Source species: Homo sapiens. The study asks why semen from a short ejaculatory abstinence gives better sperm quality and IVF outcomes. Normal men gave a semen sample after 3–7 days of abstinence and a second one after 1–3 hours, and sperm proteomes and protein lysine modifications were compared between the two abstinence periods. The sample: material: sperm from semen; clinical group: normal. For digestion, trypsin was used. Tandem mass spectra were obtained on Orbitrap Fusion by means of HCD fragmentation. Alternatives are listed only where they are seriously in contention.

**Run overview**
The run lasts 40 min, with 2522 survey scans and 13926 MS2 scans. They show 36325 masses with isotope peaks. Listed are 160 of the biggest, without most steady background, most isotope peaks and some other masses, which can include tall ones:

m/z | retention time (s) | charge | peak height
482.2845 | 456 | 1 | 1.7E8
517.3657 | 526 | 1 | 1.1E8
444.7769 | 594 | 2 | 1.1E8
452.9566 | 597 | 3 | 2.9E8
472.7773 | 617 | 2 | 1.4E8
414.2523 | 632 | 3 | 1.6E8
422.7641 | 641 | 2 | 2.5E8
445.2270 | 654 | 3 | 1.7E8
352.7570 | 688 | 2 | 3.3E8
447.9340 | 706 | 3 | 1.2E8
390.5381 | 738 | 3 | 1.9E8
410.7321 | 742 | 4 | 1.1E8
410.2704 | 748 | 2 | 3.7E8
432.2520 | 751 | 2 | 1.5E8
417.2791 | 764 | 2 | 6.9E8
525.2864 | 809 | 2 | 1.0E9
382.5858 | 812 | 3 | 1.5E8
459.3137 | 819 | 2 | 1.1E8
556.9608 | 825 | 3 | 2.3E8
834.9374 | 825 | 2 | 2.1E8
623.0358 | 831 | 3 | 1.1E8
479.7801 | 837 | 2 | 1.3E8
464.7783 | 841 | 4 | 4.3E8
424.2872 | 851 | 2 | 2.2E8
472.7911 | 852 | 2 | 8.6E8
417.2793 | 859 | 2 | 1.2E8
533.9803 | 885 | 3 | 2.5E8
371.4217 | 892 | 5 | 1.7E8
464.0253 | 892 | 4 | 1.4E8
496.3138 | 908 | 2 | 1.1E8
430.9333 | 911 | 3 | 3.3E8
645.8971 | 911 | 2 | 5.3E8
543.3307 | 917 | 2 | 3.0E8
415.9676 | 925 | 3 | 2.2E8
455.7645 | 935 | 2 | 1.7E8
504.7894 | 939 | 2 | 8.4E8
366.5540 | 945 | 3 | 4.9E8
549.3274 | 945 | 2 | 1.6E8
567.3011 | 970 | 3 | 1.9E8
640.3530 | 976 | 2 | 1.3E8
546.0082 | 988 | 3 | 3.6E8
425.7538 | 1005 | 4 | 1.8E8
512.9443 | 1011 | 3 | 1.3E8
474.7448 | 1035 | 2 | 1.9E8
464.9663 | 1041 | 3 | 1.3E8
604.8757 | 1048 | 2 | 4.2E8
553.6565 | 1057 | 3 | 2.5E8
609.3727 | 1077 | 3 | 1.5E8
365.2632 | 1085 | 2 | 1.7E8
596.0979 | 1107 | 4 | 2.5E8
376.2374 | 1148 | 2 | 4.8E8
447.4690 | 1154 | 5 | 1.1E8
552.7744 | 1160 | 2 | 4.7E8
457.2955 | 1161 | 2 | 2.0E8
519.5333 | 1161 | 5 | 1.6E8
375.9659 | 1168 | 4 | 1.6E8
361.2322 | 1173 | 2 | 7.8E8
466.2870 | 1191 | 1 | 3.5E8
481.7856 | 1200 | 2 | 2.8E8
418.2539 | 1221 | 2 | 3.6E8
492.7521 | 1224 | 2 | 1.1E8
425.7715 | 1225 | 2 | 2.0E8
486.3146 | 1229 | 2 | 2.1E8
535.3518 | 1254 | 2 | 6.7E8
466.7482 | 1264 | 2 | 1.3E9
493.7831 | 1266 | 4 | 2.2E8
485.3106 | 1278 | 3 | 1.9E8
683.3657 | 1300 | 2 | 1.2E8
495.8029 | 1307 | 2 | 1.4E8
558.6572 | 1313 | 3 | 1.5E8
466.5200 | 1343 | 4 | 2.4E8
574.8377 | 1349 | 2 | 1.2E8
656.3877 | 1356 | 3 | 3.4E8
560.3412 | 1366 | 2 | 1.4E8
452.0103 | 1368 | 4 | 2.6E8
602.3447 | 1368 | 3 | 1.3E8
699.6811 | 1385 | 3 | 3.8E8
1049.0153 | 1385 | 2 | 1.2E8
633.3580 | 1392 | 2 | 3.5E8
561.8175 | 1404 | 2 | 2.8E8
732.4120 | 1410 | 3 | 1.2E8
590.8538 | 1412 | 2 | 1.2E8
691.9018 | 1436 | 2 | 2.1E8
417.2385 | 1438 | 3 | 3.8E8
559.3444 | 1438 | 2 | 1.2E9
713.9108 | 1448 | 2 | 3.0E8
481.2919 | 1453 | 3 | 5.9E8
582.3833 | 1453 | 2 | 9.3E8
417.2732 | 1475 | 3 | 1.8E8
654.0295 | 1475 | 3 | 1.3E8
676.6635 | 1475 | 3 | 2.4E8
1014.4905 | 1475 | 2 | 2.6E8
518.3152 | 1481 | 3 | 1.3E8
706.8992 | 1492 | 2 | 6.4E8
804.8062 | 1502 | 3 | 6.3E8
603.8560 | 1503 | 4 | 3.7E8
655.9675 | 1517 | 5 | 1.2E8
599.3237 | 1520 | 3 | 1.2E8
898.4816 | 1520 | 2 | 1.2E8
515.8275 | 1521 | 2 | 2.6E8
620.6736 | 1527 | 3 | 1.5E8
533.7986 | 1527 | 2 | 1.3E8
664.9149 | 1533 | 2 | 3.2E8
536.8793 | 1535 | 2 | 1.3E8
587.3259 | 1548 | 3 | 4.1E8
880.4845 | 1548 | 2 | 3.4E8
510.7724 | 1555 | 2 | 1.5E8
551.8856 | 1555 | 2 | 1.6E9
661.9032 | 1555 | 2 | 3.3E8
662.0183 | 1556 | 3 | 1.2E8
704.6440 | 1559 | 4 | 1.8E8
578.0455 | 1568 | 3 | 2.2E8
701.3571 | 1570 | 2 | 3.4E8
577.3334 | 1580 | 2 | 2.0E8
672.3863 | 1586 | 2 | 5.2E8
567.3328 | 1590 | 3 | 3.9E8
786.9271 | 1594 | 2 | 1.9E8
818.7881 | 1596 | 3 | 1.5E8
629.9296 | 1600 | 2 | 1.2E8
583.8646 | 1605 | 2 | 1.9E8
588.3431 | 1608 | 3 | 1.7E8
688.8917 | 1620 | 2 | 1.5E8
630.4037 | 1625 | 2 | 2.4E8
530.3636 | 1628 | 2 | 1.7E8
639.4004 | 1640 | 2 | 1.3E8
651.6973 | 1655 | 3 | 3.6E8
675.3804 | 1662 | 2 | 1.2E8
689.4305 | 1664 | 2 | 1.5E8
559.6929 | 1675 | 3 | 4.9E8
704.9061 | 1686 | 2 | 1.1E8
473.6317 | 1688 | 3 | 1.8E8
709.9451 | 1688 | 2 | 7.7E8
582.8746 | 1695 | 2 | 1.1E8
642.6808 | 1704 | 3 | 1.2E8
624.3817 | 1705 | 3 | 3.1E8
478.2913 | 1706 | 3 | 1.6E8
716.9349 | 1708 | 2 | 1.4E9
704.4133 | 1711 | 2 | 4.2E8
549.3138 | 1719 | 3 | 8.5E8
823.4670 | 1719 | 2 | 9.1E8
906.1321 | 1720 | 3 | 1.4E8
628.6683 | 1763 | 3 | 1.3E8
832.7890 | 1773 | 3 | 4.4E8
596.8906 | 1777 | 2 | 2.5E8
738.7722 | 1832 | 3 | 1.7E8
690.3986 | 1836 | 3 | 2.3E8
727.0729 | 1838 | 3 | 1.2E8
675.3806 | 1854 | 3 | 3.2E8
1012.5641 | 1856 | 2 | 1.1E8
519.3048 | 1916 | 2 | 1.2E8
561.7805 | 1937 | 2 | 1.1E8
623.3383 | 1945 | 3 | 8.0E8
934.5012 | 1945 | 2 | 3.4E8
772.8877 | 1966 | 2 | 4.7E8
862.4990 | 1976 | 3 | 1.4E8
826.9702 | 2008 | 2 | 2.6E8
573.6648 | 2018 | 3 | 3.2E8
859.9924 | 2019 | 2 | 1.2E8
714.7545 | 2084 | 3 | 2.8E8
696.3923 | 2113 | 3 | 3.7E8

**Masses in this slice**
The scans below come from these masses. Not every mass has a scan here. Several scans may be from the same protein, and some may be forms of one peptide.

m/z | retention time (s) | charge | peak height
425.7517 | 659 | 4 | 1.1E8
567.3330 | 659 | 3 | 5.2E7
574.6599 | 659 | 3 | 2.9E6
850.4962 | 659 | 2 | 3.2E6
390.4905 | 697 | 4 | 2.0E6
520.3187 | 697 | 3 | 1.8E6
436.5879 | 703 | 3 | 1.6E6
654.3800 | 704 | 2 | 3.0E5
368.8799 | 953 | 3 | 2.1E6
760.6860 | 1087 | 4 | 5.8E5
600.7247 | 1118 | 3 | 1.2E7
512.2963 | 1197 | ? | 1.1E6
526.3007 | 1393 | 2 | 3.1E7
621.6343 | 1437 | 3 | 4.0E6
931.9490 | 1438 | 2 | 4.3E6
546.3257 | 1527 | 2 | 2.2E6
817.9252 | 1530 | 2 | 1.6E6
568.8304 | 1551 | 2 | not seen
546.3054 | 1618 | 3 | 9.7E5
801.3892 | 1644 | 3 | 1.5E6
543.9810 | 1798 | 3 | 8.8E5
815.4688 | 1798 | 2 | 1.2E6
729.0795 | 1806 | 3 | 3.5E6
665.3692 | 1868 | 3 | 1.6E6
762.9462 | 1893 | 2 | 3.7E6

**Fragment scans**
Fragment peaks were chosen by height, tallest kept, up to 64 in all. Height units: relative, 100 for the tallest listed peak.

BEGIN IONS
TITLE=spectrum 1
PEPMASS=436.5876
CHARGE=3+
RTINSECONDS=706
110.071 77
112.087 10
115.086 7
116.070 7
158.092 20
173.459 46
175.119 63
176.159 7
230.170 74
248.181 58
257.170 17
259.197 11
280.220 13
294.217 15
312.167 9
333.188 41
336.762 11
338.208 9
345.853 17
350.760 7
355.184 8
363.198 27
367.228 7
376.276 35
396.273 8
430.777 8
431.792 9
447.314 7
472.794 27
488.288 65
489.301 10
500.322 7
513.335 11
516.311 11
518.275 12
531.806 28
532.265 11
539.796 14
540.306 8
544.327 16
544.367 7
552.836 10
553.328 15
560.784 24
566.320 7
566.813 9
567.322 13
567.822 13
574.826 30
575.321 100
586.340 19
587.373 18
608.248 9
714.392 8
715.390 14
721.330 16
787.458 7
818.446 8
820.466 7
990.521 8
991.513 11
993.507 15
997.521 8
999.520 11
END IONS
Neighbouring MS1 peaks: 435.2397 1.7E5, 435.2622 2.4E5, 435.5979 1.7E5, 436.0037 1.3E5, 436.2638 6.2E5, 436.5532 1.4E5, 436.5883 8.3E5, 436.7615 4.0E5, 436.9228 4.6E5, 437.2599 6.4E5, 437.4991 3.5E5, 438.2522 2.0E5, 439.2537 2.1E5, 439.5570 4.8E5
First choice: (tmt)-K(tmt)LC(cam)DSAR
Certainty: 99%
Source protein: E3 ubiquitin-protein ligase RNF213 (RNF213, Q63HN8)
Peak assignments:
175.119  y1
333.188  y3
608.248  y5
721.330  y6
294.217  b1++
350.760  b2++
430.777  b3++
488.288  b4++
531.806  b5++
567.322  b6++
158.092  y1-NH3
112.087  imm. R-NH3
230.170  cleaved tag
567.822  b6++ M+1

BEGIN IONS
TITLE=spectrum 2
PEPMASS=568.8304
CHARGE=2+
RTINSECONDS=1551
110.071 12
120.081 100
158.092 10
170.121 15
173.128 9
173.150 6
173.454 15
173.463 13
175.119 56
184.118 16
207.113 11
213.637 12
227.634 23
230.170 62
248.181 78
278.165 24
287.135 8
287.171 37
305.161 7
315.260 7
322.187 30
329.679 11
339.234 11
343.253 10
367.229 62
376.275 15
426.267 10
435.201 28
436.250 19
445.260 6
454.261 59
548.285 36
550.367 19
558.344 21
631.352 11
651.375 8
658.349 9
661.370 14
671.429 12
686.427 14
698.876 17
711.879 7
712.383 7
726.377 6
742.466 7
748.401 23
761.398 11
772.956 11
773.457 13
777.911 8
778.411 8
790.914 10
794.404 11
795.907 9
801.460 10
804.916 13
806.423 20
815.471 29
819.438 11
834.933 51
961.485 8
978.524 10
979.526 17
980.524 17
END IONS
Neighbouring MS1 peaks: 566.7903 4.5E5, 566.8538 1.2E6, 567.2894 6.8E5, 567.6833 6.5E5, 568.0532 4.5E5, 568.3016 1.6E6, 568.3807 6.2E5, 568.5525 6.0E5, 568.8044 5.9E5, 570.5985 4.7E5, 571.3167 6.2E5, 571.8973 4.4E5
First choice: (tmt)-ITIEEFR
Certainty: 70%
Also possible: (tmt)-LTLEEFR (prob. 10%); (tmt)-LTIEEFR (prob. 10%)
These differ only by I and L, which have the same mass.
Source protein: 1-phosphatidylinositol 4,5-bisphosphate phosphodiesterase zeta-1 (PLCZ1, Q86YW0) (or a close relative)
Peak assignments, assuming the first:
175.119  y1
322.187  y2
794.404  y6
343.253  b1
686.427  b4
815.471  b5
158.092  y1-NH3
305.161  y2-NH3
315.260  a1
120.081  imm. F
230.170  cleaved tag
Another precursor seems to contribute: (tmt)-SGALLAC(cam)GIVNSGVR [z=3] - b3 445.260, b4 558.344, y6 631.352, b5 671.429, b6 742.466, y8 801.460, y9 961.485

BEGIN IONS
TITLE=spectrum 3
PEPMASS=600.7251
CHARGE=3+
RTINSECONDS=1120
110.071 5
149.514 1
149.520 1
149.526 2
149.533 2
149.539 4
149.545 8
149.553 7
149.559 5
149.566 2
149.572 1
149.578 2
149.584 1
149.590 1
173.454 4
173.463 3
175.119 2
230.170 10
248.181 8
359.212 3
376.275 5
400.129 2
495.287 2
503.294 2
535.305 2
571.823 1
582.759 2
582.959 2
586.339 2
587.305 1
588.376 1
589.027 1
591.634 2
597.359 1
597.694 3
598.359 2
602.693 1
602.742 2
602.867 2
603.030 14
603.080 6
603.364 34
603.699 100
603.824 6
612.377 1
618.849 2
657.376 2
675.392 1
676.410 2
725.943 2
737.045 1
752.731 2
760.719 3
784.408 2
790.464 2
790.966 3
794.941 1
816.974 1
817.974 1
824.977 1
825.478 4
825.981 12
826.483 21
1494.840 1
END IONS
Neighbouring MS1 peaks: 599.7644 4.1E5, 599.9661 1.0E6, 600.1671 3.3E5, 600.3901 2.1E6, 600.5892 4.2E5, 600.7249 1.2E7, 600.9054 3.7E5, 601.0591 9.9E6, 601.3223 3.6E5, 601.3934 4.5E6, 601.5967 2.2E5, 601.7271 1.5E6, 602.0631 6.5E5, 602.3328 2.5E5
First choice: none found

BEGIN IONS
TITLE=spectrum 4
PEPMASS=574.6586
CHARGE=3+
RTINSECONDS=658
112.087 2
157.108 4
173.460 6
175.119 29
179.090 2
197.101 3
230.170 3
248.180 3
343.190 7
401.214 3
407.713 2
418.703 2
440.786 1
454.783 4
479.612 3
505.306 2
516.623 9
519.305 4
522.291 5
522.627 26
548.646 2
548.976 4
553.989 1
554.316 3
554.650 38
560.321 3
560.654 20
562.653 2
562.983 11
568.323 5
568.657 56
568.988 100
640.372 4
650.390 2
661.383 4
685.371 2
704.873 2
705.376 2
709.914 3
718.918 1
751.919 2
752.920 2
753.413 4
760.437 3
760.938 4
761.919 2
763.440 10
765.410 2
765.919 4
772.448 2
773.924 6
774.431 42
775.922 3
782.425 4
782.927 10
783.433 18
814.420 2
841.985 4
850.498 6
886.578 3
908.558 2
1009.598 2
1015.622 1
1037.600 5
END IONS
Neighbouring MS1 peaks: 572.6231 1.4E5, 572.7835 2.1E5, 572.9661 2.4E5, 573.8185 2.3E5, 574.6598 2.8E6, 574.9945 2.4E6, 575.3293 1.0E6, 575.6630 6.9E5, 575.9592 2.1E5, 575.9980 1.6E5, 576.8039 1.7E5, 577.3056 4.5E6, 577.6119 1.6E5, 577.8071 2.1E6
First choice: (tmt)-GK(tmt)LEEQRPER and a sodium ion in place of a proton (+21.982 Da), position not fixed by the fragments
Certainty: 80%
Source protein: Translationally-controlled tumor protein (TPT1, P13693), if the peptide is right
Peak assignments:
175.119  y1
401.214  y3
685.371  y5
343.190  y5++
814.420  y6
407.713  y6++
908.558  b4
454.783  b4++
1037.600  b5
519.305  b5++
661.383  b7++
709.914  b8++
774.431  b9++
157.108  y1-H2O
765.919  b9-NH3++
568.657  p-H2O+++
568.988  p-NH3+++
112.087  imm. R-NH3
230.170  cleaved tag

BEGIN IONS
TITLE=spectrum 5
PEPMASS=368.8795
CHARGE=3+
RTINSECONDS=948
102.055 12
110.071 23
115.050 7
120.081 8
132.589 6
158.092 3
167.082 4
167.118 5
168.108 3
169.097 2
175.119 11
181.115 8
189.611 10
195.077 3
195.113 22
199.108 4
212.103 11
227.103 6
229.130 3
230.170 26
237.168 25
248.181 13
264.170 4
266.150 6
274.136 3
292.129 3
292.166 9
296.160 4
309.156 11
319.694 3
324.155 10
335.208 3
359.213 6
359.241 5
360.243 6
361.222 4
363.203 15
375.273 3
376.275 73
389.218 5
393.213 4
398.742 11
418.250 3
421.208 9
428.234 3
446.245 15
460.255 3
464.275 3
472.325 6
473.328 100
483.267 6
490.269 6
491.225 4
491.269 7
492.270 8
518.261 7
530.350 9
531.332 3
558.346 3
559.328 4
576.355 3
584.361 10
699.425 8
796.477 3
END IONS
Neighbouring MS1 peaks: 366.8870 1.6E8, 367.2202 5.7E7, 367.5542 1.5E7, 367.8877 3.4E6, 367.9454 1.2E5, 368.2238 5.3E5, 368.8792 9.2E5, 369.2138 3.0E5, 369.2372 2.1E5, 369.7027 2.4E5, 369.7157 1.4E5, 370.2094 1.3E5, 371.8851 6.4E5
First choice: unknown

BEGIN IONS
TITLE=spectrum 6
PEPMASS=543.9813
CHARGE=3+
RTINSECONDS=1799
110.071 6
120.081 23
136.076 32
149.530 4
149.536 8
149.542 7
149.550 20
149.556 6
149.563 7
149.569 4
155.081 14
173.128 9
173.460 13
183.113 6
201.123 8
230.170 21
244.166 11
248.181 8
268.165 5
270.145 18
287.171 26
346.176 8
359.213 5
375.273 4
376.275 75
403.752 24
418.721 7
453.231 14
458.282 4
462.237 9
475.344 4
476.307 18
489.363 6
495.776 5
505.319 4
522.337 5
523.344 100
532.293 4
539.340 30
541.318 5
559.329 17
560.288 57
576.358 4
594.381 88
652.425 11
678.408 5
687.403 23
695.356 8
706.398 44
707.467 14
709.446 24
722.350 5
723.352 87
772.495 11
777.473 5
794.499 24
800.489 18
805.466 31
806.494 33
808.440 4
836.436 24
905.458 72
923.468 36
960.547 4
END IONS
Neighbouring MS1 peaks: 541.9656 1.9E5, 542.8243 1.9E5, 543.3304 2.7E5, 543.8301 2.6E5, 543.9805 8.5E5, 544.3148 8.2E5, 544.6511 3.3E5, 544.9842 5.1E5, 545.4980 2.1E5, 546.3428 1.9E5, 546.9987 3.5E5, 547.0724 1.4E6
First choice: (tmt)-GSGEYLSLAFK(tmt)
Certainty: 99%
Source protein: Schlafen-like protein 1 (SLFNL1, Q499Z3)
Peak assignments:
376.275  y1
523.344  y2
594.381  y3
707.467  y4
794.499  y5
560.288  b4
723.352  b5
836.436  b6
923.468  b7
777.473  y5-NH3
905.458  b7-H2O
532.293  a4
695.356  a5
808.440  a6
173.128  internal LS-CO
183.113  internal LS-H2O
201.123  internal LS
120.081  imm. F
136.076  imm. Y
230.170  cleaved tag

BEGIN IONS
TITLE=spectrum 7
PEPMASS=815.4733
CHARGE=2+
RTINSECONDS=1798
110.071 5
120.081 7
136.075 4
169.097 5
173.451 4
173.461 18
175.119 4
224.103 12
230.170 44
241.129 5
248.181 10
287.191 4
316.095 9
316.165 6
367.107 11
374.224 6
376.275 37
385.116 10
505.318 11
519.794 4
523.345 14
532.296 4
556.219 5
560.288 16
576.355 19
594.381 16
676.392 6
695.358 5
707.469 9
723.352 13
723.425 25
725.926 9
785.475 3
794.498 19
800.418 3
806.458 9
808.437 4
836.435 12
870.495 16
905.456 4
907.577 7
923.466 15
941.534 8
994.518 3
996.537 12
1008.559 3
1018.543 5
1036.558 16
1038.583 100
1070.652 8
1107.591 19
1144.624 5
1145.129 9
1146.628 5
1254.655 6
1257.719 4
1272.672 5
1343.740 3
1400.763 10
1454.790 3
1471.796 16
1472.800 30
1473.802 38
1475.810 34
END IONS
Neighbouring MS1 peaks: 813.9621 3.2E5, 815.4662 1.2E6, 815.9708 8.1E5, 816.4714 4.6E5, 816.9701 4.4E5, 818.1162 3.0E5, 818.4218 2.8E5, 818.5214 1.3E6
The same neutral mass as scan 6, in a different charge state and at about the same time. The peaks in common include scan 6's b5, b6, b7, y1, y2, y3, y4 and y5.
First choice: (tmt)-GSGEYLSLAFK(tmt)
Certainty: 90%
Source protein: Schlafen-like protein 1 (SLFNL1, Q499Z3)
Peak assignments:
376.275  y1
523.345  y2
594.381  y3
707.469  y4
794.498  y5
907.577  y6
1070.652  y7
1343.740  y10
287.191  b1
374.224  b2
560.288  b4
723.352  b5
836.435  b6
923.466  b7
1036.558  b8
1107.591  b9
1254.655  b10
905.456  b7-H2O
1018.543  b8-H2O
532.296  a4
695.358  a5
808.437  a6
1008.559  a8
806.458  p-H2O++
120.081  imm. F
136.075  imm. Y
230.170  cleaved tag

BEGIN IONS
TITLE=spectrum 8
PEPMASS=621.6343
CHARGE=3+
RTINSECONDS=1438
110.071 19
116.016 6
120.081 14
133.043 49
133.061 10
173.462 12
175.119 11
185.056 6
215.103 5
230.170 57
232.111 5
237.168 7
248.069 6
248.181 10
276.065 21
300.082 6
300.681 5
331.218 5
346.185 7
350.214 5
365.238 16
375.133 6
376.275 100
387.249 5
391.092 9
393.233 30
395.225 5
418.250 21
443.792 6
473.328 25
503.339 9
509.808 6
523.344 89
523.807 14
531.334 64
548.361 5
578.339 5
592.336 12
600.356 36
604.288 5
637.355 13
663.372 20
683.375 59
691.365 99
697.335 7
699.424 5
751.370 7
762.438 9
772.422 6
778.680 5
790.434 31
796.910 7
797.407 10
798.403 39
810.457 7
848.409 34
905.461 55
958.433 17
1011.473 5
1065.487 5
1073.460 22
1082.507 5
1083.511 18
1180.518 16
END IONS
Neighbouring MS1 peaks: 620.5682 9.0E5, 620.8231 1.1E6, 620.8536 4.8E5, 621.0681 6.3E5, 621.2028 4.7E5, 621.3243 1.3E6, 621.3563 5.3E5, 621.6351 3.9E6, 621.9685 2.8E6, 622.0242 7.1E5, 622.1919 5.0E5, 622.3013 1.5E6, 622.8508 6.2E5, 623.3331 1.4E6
First choice: (tmt)-TSLC(cam)VDC(cam)DC(cam)FK(tmt)
Certainty: 99%
Source protein: Lipase member I (LIPI, Q6XZB0)
Peak assignments:
376.275  y1
523.344  y2
683.375  y3
798.403  y4
958.433  y5
1073.460  y6
331.218  b1
418.250  b2
531.334  b3
691.365  b4
790.434  b5
905.461  b6
1065.487  b7
1180.518  b8
772.422  b5-H2O
503.339  a3
663.372  a4
762.438  a5
215.103  internal VD
248.069  internal DC(cam)-CO
276.065  internal DC(cam)
375.133  internal C(cam)VD
391.092  internal DC(cam)D
120.081  imm. F
133.043  imm. C(cam)
230.170  cleaved tag

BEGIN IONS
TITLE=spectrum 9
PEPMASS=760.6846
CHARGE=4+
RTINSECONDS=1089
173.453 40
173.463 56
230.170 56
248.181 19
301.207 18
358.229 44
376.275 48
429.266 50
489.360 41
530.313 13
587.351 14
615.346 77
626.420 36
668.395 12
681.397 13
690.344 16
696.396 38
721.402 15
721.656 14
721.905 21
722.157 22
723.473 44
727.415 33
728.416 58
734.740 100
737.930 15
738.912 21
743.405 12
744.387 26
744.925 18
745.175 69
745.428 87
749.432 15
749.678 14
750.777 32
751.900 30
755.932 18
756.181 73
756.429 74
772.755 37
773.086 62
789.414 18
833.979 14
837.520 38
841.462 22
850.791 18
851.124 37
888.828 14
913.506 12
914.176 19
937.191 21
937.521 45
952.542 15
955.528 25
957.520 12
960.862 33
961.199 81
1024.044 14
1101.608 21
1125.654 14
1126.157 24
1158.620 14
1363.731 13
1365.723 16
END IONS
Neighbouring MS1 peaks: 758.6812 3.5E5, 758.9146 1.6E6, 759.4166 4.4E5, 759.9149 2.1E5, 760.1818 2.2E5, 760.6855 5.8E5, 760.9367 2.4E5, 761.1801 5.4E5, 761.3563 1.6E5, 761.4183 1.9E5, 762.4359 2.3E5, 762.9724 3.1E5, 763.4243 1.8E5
First choice: (tmt)-ATQC(cam)VPK(tmt)EEIK(tmt)DDNPHLK(tmt) isolated at M+1
Certainty: 98%
Source protein: GrpE protein homolog 1, mitochondrial (GRPEL1, Q9HAV7)
Peak assignments:
376.275  y1
489.360  y2
626.420  y3
723.473  y4
837.520  y5
952.542  y6
833.979  y10++
1125.654  y13++
750.777  y13+++
913.506  y17+++
301.207  b1
530.313  b3
690.344  b4
789.414  b5
696.396  b12+++
1101.608  b13++
734.740  b13+++
1158.620  b14++
772.755  b14+++
850.791  b16+++
755.932  p-H2O++++
756.181  p-NH3++++
230.170  cleaved tag
756.429  p-NH3++++ M+1
773.086  b14+++ M+1
851.124  b16+++ M+1
1126.157  y13++ M+1

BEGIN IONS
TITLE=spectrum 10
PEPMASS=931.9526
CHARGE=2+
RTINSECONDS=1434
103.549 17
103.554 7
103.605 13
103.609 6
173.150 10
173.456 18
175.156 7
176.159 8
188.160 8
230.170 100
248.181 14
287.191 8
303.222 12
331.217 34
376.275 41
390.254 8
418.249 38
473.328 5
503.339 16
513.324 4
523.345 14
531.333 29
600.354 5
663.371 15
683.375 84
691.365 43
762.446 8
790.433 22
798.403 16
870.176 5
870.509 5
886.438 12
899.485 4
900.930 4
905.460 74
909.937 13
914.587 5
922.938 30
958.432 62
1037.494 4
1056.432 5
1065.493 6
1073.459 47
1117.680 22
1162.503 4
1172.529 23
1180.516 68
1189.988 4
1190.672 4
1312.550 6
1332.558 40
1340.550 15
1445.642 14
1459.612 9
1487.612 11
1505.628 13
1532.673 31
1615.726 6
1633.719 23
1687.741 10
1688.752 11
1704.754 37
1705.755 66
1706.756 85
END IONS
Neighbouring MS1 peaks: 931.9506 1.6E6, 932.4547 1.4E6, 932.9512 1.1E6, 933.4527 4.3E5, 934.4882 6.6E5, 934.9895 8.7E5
Same neutral mass as scan 8, at another charge and at about the same time. Shared peaks include scan 8's b7, b8, y1, y2, y3, y4, y5 and y6.
First choice: (tmt)-TSLC(cam)VDC(cam)DC(cam)FK(tmt)
Certainty: 99%
Source protein: Lipase member I (LIPI, Q6XZB0)
Peak assignments:
376.275  y1
523.345  y2
683.375  y3
798.403  y4
958.432  y5
1073.459  y6
1172.529  y7
1332.558  y8
1445.642  y9
1532.673  y10
331.217  b1
418.249  b2
531.333  b3
691.365  b4
790.433  b5
905.460  b6
1065.493  b7
1180.516  b8
1340.550  b9
1487.612  b10
1056.432  y6-NH3
513.324  b3-H2O
1162.503  b8-H2O
303.222  a1
390.254  a2
503.339  a3
663.371  a4
1037.494  a7
1312.550  a9
1459.612  a10
922.938  p-H2O++
230.170  cleaved tag

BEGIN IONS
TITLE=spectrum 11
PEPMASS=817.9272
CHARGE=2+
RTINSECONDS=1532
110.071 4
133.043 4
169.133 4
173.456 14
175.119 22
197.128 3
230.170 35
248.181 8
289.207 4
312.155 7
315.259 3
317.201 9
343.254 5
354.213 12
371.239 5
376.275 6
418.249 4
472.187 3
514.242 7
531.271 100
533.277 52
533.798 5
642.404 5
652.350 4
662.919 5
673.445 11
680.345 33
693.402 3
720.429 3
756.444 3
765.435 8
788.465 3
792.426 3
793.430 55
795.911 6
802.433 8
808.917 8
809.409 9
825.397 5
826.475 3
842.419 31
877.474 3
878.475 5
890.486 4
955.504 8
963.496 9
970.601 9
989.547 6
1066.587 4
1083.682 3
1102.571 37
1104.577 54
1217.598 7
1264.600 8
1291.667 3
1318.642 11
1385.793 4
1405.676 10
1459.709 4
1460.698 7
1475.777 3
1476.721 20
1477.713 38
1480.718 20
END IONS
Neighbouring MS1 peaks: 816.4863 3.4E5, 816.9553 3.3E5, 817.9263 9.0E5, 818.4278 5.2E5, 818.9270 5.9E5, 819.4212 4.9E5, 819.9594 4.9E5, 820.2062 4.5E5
First choice: (tmt)-STDFLPVDC(cam)PVR
Certainty: 99%
Source protein: E3 ubiquitin-protein ligase RNF213 (RNF213, Q63HN8)
Peak assignments:
175.119  y1
371.239  y3
531.271  y4
842.419  y7
955.504  y8
1102.571  y9
1217.598  y10
1318.642  y11
317.201  b1
418.249  b2
533.277  b3
680.345  b4
793.430  b5
890.486  b6
989.547  b7
1104.577  b8
1264.600  b9
354.213  y3-NH3
514.242  y4-NH3
825.397  y7-NH3
289.207  a1
652.350  a4
765.435  a5
808.917  p-H2O++
809.409  p-NH3++
169.133  internal PV-CO
197.128  internal PV
312.155  internal PVD
472.187  internal PVDC(cam)
133.043  imm. C(cam)
230.170  cleaved tag

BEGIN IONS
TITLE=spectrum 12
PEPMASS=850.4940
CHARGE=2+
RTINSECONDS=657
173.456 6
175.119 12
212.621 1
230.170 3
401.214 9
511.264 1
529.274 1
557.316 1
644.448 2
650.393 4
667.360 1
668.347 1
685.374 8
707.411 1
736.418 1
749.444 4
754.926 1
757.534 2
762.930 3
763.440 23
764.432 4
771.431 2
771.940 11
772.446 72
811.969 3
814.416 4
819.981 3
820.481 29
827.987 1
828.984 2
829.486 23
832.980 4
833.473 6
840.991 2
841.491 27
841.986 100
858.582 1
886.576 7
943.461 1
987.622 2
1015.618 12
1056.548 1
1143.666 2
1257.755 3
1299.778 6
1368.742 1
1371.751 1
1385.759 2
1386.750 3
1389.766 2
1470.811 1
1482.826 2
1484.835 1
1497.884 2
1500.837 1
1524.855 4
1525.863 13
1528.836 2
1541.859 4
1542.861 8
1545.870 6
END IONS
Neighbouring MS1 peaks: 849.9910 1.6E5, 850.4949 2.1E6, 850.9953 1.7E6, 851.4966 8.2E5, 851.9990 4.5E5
First choice: (tmt)-GK(tmt)LEEQRPER
Certainty: 99%
Source protein: Translationally-controlled tumor protein (TPT1, P13693)
Peak assignments:
175.119  y1
401.214  y3
557.316  y4
685.374  y5
814.416  y6
943.461  y7
1056.548  y8
707.411  y9++
644.448  b2
757.534  b3
886.576  b4
1015.618  b5
1299.778  b7
650.393  b7++
1525.863  b9
763.440  b9++
667.360  y5-H2O
668.347  y5-NH3
754.926  b9-NH3++
858.582  a4
987.622  a5
1497.884  a9
841.491  p-H2O++
841.986  p-NH3++
511.264  internal EQRP
230.170  cleaved tag

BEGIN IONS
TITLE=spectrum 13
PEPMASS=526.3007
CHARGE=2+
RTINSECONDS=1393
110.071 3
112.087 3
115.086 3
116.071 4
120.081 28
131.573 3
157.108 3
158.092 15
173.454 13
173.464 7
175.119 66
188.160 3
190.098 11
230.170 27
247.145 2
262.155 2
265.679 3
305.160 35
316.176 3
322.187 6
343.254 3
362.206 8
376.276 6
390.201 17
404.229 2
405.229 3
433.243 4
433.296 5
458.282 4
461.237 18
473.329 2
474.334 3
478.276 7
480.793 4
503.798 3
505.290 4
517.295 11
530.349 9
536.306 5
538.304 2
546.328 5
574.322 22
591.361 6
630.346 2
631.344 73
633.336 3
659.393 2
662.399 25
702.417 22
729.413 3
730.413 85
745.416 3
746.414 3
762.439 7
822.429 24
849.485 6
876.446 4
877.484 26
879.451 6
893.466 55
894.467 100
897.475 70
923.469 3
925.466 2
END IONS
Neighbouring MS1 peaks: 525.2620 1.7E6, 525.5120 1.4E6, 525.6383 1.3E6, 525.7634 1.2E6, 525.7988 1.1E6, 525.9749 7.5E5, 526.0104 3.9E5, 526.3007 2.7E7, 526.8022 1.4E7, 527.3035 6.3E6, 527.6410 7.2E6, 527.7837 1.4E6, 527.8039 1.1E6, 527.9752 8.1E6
First choice: (tmt)-C(cam)ALGVFR
Certainty: 99%
Source protein: 26S proteasome non-ATPase regulatory subunit 2 (PSMD2, Q13200)
Peak assignments:
175.119  y1
322.187  y2
478.276  y4
591.361  y5
662.399  y6
390.201  b1
461.237  b2
574.322  b3
631.344  b4
730.413  b5
877.484  b6
157.108  y1-H2O
158.092  y1-NH3
305.160  y2-NH3
404.229  y3-NH3
362.206  a1
433.243  a2
546.328  a3
702.417  a5
849.485  a6
517.295  p-H2O++
247.145  internal VF
112.087  imm. R-NH3
120.081  imm. F
230.170  cleaved tag

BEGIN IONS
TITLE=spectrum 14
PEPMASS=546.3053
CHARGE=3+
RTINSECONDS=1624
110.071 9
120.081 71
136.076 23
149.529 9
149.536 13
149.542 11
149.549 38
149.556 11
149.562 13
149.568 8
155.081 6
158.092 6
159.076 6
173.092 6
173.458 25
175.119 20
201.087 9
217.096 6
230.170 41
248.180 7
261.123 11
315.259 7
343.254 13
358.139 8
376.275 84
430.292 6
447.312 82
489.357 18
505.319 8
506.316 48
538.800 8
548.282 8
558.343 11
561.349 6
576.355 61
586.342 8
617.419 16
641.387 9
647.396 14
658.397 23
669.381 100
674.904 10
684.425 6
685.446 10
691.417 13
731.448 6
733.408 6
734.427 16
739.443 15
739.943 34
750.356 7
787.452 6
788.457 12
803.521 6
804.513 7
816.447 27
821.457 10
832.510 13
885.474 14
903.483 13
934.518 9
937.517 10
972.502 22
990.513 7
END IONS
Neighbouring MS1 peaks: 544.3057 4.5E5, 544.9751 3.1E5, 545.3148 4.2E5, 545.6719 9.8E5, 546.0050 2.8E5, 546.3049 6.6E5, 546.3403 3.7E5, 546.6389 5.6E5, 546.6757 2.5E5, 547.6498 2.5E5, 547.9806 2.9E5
First choice: (tmt)-IYYFSSAEAK(tmt)
Certainty: 99%
Source protein: Adenylate kinase 9 (AK9, Q5TCS8)
Peak assignments:
376.275  y1
447.312  y2
576.355  y3
647.396  y4
734.427  y5
821.457  y6
343.254  b1
506.316  b2
669.381  b3
816.447  b4
903.483  b5
990.513  b6
558.343  y3-H2O
885.474  b5-H2O
972.502  b6-H2O
315.259  a1
641.387  a3
788.457  a4
159.076  internal SA
173.092  internal AE-CO
201.087  internal AE
120.081  imm. F
136.076  imm. Y
230.170  cleaved tag

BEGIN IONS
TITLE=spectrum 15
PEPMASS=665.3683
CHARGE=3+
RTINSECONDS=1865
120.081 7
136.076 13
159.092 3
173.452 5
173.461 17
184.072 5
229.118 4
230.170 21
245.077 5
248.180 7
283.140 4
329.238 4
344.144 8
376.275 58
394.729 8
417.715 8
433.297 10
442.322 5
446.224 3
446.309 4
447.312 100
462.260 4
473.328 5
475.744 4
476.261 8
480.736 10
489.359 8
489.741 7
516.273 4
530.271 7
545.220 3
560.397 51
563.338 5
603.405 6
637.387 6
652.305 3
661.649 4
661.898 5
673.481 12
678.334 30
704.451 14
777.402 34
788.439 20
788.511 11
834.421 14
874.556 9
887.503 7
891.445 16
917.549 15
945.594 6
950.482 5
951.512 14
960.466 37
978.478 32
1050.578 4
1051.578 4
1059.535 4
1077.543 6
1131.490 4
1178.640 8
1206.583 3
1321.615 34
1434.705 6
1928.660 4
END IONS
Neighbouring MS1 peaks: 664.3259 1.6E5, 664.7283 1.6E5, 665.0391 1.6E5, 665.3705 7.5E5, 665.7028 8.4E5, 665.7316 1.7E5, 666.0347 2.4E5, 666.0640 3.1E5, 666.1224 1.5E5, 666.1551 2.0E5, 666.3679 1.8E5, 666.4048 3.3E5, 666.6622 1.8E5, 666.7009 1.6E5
First choice: (tmt)-TMSEVGGSVEDLIAK(tmt)
Certainty: 99%
Source protein: Cathepsin D (CTSD, P07339)
Peak assignments:
376.275  y1
447.312  y2
560.397  y3
673.481  y4
788.511  y5
917.549  y6
462.260  b2
678.334  b4
777.402  b5
834.421  b6
891.445  b7
978.478  b8
1077.543  b9
1206.583  b10
1321.615  b11
1434.705  b12
960.466  b8-H2O
1059.535  b9-H2O
950.482  a8
229.118  internal EV
245.077  internal ED
344.144  internal VED
230.170  cleaved tag

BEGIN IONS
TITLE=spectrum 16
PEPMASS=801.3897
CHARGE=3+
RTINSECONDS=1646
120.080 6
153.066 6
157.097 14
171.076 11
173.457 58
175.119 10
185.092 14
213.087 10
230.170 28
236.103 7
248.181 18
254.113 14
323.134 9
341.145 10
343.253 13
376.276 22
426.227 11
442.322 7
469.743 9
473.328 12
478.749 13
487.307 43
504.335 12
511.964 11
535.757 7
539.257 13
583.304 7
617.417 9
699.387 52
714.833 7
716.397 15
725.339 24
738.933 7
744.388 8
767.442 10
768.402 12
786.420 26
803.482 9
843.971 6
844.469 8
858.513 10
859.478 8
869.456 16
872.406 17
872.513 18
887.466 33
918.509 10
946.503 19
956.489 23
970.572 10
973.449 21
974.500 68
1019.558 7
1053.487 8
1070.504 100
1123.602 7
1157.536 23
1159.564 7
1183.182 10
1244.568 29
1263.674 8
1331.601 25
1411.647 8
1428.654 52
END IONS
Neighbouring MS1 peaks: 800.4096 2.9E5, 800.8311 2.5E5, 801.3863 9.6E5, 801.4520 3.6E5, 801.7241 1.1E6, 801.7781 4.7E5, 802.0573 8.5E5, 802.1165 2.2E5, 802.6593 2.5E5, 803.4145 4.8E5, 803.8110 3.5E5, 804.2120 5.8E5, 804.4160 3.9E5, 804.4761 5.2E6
First choice: (tmt)-LGSPDSTSPSSSPTFWNYSR
Certainty: 99%
Source protein: Transmembrane protein 209 (TMEM209, Q96SK2)
Peak assignments:
175.119  y1
539.257  y4
725.339  y5
872.406  y6
973.449  y7
1070.504  y8
535.757  y8++
1157.536  y9
1244.568  y10
1331.601  y11
1428.654  y12
714.833  y12++
343.253  b1
487.307  b3
699.387  b5
786.420  b6
887.466  b7
974.500  b8
1053.487  y8-NH3
768.402  b6-H2O
869.456  b7-H2O
956.489  b8-H2O
859.478  a7
946.503  a8
157.097  internal SP-CO
185.092  internal SP
213.087  internal PD
120.080  imm. F
230.170  cleaved tag

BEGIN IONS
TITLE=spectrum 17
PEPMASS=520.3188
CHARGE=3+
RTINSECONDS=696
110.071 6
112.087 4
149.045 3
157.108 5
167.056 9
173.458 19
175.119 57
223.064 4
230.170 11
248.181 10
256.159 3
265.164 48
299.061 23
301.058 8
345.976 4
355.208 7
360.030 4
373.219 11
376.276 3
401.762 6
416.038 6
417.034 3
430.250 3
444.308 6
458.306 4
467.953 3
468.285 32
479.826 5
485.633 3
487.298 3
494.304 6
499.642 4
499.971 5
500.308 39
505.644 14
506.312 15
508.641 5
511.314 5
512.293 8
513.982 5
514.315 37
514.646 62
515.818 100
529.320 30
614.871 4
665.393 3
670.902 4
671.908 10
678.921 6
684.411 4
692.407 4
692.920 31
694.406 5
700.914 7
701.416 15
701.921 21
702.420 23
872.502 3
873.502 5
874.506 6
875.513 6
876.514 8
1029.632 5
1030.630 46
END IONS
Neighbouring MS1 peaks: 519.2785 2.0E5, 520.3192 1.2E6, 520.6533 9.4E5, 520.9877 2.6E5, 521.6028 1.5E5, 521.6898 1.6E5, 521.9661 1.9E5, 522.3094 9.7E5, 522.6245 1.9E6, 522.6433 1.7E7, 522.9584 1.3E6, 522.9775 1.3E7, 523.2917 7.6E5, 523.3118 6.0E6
First choice: (tmt)-K(tmt)TNIDPTRR
Certainty: 98%
Source protein: Centrosomal protein of 76 kDa (CEP76, Q8TAP6)
Peak assignments:
175.119  y1
529.320  y4
265.164  y4++
401.762  b3++
458.306  b4++
1030.630  b5
515.818  b5++
614.871  b7++
692.920  b8++
157.108  y1-H2O
511.314  y4-H2O
512.293  y4-NH3
256.159  y4-H2O++
684.411  b8-NH3++
514.315  p-H2O+++
514.646  p-NH3+++
355.208  internal PTR
112.087  imm. R-NH3
230.170  cleaved tag

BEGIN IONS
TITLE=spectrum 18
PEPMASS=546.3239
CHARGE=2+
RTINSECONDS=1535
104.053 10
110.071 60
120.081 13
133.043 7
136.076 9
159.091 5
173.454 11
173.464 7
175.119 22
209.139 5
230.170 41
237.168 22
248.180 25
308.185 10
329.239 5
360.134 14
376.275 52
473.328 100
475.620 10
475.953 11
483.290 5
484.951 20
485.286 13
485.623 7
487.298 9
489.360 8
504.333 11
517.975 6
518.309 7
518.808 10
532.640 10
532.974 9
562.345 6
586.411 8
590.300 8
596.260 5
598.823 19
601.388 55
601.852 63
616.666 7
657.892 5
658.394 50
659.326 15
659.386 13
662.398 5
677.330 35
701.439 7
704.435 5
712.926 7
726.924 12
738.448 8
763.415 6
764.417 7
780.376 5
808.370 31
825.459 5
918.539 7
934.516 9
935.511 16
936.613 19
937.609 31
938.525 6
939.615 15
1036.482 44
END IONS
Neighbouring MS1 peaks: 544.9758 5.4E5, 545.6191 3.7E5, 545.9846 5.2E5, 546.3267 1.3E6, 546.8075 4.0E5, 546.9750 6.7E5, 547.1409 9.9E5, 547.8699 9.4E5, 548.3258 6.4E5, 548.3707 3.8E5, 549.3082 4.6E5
First choice: unassigned

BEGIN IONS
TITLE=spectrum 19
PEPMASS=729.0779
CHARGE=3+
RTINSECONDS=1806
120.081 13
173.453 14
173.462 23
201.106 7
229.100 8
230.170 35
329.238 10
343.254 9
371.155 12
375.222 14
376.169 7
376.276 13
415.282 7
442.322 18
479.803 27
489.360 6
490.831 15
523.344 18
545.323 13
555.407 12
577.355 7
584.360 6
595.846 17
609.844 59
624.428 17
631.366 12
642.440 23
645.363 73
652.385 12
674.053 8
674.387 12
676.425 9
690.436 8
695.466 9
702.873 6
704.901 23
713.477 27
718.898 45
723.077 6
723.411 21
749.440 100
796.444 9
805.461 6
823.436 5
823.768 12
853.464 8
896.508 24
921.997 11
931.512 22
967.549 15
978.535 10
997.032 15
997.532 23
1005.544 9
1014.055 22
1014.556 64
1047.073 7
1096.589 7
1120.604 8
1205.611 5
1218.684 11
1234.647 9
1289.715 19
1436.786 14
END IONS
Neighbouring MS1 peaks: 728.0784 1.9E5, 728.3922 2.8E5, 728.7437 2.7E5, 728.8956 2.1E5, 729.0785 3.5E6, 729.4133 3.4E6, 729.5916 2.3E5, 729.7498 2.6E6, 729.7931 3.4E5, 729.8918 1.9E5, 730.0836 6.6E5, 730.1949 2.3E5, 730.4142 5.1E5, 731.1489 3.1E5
First choice: (tmt)-IK(tmt)EEMEAFPEK(tmt)F
Certainty: 99%
Source protein: Proteasome assembly chaperone 4 (PSMG4, Q5JS54)
Peak assignments:
523.344  y2
652.385  y3
749.440  y4
375.222  y4++
896.508  y5
967.549  y6
1096.589  y7
921.997  y11++
343.254  b1
415.282  b3++
479.803  b4++
545.323  b5++
1218.684  b6
609.844  b6++
1289.715  b7
645.363  b7++
1436.786  b8
718.898  b8++
823.436  b10-NH3++
723.077  p-H2O+++
584.360  internal PEK(tmt)
120.081  imm. F
230.170  cleaved tag

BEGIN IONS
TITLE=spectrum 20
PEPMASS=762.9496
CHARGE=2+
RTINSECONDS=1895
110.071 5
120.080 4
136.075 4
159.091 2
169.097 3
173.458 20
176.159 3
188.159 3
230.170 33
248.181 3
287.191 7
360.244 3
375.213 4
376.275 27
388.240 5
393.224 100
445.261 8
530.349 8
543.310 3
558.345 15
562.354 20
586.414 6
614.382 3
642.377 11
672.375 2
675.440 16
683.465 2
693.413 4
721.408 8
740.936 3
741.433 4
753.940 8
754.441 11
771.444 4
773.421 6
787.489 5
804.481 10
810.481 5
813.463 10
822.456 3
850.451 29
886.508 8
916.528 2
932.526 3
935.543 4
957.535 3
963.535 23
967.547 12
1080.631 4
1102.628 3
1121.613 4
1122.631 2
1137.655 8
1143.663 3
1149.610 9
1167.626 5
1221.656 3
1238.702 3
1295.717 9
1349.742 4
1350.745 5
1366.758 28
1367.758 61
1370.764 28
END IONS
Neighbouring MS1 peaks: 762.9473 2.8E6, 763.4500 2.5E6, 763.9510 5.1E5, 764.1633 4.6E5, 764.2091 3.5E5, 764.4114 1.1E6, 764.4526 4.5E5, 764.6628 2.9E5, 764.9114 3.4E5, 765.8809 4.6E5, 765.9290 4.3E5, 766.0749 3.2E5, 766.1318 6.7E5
First choice: (tmt)-GTGLYELWK(tmt)
Certainty: 99%
Source protein: Elongator complex protein 3 (ELP3, Q9H9T3)
Peak assignments:
376.275  y1
562.354  y2
675.440  y3
804.481  y4
967.547  y5
1080.631  y6
1137.655  y7
1238.702  y8
287.191  b1
388.240  b2
445.261  b3
558.345  b4
721.408  b5
850.451  b6
963.535  b7
1149.610  b8
360.244  a2
530.349  a4
693.413  a5
822.456  a6
935.543  a7
1121.613  a8
753.940  p-H2O++
136.075  imm. Y
159.091  imm. W
230.170  cleaved tag
754.441  p-H2O++ M+1

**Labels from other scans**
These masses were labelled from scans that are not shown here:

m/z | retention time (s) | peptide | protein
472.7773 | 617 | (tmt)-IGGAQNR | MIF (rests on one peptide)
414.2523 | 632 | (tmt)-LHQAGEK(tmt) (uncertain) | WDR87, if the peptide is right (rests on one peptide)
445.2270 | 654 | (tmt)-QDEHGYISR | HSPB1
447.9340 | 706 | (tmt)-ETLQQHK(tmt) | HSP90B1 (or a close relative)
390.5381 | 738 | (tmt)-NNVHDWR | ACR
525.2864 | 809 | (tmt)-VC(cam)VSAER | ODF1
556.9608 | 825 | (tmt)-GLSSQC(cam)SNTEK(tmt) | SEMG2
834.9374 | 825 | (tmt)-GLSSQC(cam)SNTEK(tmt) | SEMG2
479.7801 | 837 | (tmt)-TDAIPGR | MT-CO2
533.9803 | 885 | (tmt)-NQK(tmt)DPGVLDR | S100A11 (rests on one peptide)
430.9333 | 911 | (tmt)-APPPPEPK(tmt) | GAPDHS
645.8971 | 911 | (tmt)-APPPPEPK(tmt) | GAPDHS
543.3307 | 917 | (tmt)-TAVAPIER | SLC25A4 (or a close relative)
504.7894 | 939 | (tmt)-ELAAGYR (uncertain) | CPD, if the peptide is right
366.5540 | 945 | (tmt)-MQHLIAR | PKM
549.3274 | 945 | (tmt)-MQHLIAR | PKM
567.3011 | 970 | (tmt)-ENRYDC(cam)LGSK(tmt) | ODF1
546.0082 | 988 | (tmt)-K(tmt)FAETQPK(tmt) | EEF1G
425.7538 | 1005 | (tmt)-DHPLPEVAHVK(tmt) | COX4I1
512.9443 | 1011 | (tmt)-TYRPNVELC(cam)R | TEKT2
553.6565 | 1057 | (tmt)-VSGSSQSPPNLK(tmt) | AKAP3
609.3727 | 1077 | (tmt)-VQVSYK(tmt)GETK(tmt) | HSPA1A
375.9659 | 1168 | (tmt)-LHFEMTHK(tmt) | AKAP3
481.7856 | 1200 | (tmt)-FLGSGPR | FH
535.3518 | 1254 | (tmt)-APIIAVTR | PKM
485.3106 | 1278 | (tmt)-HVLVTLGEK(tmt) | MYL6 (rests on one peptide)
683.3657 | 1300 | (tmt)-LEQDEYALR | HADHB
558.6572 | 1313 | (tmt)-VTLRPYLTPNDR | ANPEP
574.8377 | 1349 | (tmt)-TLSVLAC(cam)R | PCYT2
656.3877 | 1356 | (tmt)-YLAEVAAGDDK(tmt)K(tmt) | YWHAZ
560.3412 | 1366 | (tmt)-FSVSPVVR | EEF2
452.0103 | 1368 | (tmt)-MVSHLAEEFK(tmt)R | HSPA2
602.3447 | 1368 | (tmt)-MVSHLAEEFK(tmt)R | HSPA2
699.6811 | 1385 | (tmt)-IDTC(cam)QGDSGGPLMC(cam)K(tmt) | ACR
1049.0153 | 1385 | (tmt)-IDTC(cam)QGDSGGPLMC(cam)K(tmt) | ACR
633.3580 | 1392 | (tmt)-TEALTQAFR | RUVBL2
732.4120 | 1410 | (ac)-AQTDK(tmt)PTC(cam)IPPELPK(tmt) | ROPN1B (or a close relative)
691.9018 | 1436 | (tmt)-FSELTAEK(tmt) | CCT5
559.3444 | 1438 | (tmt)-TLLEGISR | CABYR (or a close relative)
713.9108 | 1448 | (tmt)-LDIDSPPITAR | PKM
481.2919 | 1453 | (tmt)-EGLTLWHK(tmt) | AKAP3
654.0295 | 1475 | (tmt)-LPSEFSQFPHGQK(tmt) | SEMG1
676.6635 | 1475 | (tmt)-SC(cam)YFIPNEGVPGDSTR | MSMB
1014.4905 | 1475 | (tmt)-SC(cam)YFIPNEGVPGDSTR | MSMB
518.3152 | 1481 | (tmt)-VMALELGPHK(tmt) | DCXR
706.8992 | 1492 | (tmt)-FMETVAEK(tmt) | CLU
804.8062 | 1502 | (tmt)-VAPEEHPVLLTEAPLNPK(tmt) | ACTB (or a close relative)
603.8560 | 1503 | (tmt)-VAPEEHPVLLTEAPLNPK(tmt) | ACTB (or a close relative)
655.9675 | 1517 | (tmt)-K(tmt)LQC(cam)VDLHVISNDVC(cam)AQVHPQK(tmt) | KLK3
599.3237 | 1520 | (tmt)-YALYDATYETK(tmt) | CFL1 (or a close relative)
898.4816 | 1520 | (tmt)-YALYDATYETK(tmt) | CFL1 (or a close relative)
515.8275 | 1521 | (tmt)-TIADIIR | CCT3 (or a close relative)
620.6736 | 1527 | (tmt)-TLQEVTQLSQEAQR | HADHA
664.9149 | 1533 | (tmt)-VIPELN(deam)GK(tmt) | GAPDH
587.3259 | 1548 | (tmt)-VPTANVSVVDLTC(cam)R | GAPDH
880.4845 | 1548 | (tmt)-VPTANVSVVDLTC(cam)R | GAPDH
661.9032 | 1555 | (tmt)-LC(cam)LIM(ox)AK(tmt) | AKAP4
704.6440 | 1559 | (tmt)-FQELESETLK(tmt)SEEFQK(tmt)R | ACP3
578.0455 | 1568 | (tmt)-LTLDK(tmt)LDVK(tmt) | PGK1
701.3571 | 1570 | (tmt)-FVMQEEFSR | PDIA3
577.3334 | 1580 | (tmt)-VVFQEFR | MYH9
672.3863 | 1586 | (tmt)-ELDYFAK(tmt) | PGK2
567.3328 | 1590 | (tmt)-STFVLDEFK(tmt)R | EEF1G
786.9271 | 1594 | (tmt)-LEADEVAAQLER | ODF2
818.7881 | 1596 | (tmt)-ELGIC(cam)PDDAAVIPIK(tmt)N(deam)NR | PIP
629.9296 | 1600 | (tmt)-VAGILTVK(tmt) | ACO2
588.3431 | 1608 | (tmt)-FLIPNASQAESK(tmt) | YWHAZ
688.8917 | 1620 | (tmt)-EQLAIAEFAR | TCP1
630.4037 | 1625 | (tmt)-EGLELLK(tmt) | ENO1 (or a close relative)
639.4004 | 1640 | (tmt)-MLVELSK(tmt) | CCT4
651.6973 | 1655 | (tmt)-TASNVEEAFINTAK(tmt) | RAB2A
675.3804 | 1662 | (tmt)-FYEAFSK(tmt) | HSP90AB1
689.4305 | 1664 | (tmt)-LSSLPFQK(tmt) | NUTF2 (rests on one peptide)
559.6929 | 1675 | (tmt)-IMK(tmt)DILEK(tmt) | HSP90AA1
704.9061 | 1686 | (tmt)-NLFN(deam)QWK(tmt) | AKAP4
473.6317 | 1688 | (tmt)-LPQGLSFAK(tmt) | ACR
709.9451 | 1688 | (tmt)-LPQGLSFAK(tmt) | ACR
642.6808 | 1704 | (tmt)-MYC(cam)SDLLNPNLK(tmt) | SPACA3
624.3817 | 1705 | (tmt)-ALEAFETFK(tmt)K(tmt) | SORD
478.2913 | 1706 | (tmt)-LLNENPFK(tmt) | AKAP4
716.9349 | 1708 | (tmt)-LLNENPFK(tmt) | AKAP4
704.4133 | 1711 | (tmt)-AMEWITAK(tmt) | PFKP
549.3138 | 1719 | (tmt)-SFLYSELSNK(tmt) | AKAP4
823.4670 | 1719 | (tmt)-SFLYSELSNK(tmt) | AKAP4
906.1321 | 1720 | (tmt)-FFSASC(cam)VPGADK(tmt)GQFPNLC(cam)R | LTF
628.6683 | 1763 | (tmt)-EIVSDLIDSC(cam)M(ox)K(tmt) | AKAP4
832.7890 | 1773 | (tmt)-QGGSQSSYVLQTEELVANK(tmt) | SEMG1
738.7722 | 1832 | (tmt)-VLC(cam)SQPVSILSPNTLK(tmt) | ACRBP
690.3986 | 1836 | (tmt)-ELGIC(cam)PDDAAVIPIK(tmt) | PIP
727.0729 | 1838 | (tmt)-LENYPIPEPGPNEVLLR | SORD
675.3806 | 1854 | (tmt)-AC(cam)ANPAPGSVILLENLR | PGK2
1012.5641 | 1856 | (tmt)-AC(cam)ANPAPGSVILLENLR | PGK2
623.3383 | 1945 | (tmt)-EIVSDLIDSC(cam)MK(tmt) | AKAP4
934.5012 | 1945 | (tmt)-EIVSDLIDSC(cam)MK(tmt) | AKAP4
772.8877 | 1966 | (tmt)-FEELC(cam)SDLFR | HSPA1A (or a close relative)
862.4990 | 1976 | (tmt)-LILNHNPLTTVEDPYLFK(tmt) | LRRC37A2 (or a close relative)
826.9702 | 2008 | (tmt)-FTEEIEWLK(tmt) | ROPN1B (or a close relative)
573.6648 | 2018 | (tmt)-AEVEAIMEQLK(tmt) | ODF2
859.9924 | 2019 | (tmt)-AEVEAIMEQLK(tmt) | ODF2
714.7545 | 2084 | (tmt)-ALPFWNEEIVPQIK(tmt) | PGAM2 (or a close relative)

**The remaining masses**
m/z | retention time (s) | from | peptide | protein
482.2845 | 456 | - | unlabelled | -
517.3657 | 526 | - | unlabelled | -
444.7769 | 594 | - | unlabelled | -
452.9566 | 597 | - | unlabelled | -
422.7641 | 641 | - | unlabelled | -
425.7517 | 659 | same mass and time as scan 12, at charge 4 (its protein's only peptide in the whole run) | (tmt)-GK(tmt)LEEQRPER | TPT1 (rests on one peptide)
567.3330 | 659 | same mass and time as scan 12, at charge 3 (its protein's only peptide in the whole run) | (tmt)-GK(tmt)LEEQRPER | TPT1 (rests on one peptide)
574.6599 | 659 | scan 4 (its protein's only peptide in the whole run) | (tmt)-GK(tmt)LEEQRPER + a sodium ion in place of a proton (+21.982 Da) (site open) (uncertain) | TPT1, if the peptide is right (rests on one peptide)
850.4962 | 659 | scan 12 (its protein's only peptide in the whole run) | (tmt)-GK(tmt)LEEQRPER | TPT1 (rests on one peptide)
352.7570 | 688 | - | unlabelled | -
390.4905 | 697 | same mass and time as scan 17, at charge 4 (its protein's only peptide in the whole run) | (tmt)-K(tmt)TNIDPTRR | CEP76 (rests on one peptide)
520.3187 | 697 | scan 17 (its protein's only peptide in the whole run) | (tmt)-K(tmt)TNIDPTRR | CEP76 (rests on one peptide)
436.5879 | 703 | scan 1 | (tmt)-K(tmt)LC(cam)DSAR | RNF213
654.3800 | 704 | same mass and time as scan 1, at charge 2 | (tmt)-K(tmt)LC(cam)DSAR | RNF213
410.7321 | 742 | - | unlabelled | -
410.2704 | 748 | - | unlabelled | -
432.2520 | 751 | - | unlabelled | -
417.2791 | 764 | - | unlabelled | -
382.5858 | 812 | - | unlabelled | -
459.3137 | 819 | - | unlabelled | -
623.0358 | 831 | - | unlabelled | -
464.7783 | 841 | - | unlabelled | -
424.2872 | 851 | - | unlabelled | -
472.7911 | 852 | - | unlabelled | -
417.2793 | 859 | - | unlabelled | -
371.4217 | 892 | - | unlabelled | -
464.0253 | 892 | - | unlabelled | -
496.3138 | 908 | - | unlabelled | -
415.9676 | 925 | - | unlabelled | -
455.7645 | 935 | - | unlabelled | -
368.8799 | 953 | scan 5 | unlabelled | -
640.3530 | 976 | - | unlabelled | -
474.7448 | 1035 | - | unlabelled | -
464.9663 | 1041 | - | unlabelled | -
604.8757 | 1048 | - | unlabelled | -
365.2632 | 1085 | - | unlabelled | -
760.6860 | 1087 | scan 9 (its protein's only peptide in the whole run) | (tmt)-ATQC(cam)VPK(tmt)EEIK(tmt)DDNPHLK(tmt) isolated at M+1 | GRPEL1 (rests on one peptide)
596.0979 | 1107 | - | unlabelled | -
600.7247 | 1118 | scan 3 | unlabelled | -
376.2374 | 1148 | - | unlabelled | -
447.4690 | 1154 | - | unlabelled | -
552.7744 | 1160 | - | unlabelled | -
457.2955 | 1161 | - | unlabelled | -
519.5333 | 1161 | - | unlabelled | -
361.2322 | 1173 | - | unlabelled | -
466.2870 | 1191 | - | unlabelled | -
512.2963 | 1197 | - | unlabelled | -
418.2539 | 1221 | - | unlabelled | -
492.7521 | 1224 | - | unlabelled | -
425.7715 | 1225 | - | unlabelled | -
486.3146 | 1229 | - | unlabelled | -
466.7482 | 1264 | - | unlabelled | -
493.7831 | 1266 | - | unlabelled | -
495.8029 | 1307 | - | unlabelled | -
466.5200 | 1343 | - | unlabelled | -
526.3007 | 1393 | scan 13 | (tmt)-C(cam)ALGVFR | PSMD2
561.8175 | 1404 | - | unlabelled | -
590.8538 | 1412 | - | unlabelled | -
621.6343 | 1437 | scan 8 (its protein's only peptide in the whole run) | (tmt)-TSLC(cam)VDC(cam)DC(cam)FK(tmt) | LIPI (rests on one peptide)
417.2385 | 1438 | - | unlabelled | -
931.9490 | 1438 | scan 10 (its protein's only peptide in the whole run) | (tmt)-TSLC(cam)VDC(cam)DC(cam)FK(tmt) | LIPI (rests on one peptide)
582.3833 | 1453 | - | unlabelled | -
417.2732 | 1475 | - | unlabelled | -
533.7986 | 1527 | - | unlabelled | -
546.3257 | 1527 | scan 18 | unlabelled | -
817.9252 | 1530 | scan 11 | (tmt)-STDFLPVDC(cam)PVR | RNF213
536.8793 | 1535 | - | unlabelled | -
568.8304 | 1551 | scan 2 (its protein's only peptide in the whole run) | (tmt)-ITIEEFR (I or L uncertain) | PLCZ1 (or a close relative) (rests on one peptide)
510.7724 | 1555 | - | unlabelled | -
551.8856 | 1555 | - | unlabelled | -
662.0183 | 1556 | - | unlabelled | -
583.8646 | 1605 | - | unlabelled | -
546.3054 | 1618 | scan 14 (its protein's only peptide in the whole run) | (tmt)-IYYFSSAEAK(tmt) | AK9 (rests on one peptide)
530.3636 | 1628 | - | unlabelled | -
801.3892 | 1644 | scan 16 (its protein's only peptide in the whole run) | (tmt)-LGSPDSTSPSSSPTFWNYSR | TMEM209 (rests on one peptide)
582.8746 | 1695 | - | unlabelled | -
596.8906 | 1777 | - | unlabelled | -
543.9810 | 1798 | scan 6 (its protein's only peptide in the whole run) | (tmt)-GSGEYLSLAFK(tmt) | SLFNL1 (rests on one peptide)
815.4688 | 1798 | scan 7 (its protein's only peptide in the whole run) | (tmt)-GSGEYLSLAFK(tmt) | SLFNL1 (rests on one peptide)
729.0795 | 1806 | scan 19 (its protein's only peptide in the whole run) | (tmt)-IK(tmt)EEMEAFPEK(tmt)F | PSMG4 (rests on one peptide)
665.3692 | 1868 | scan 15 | (tmt)-TMSEVGGSVEDLIAK(tmt) | CTSD
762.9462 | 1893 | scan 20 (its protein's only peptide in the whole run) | (tmt)-GTGLYELWK(tmt) | ELP3 (rests on one peptide)
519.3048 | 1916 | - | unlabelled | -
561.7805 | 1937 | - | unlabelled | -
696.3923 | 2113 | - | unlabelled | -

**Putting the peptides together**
- Scans 1 and 11: 2 peptides of E3 ubiquitin-protein ligase RNF213 (RNF213, Q63HN8). These scans cover residues 606-617 and 1508-1514 of its 5207 residues.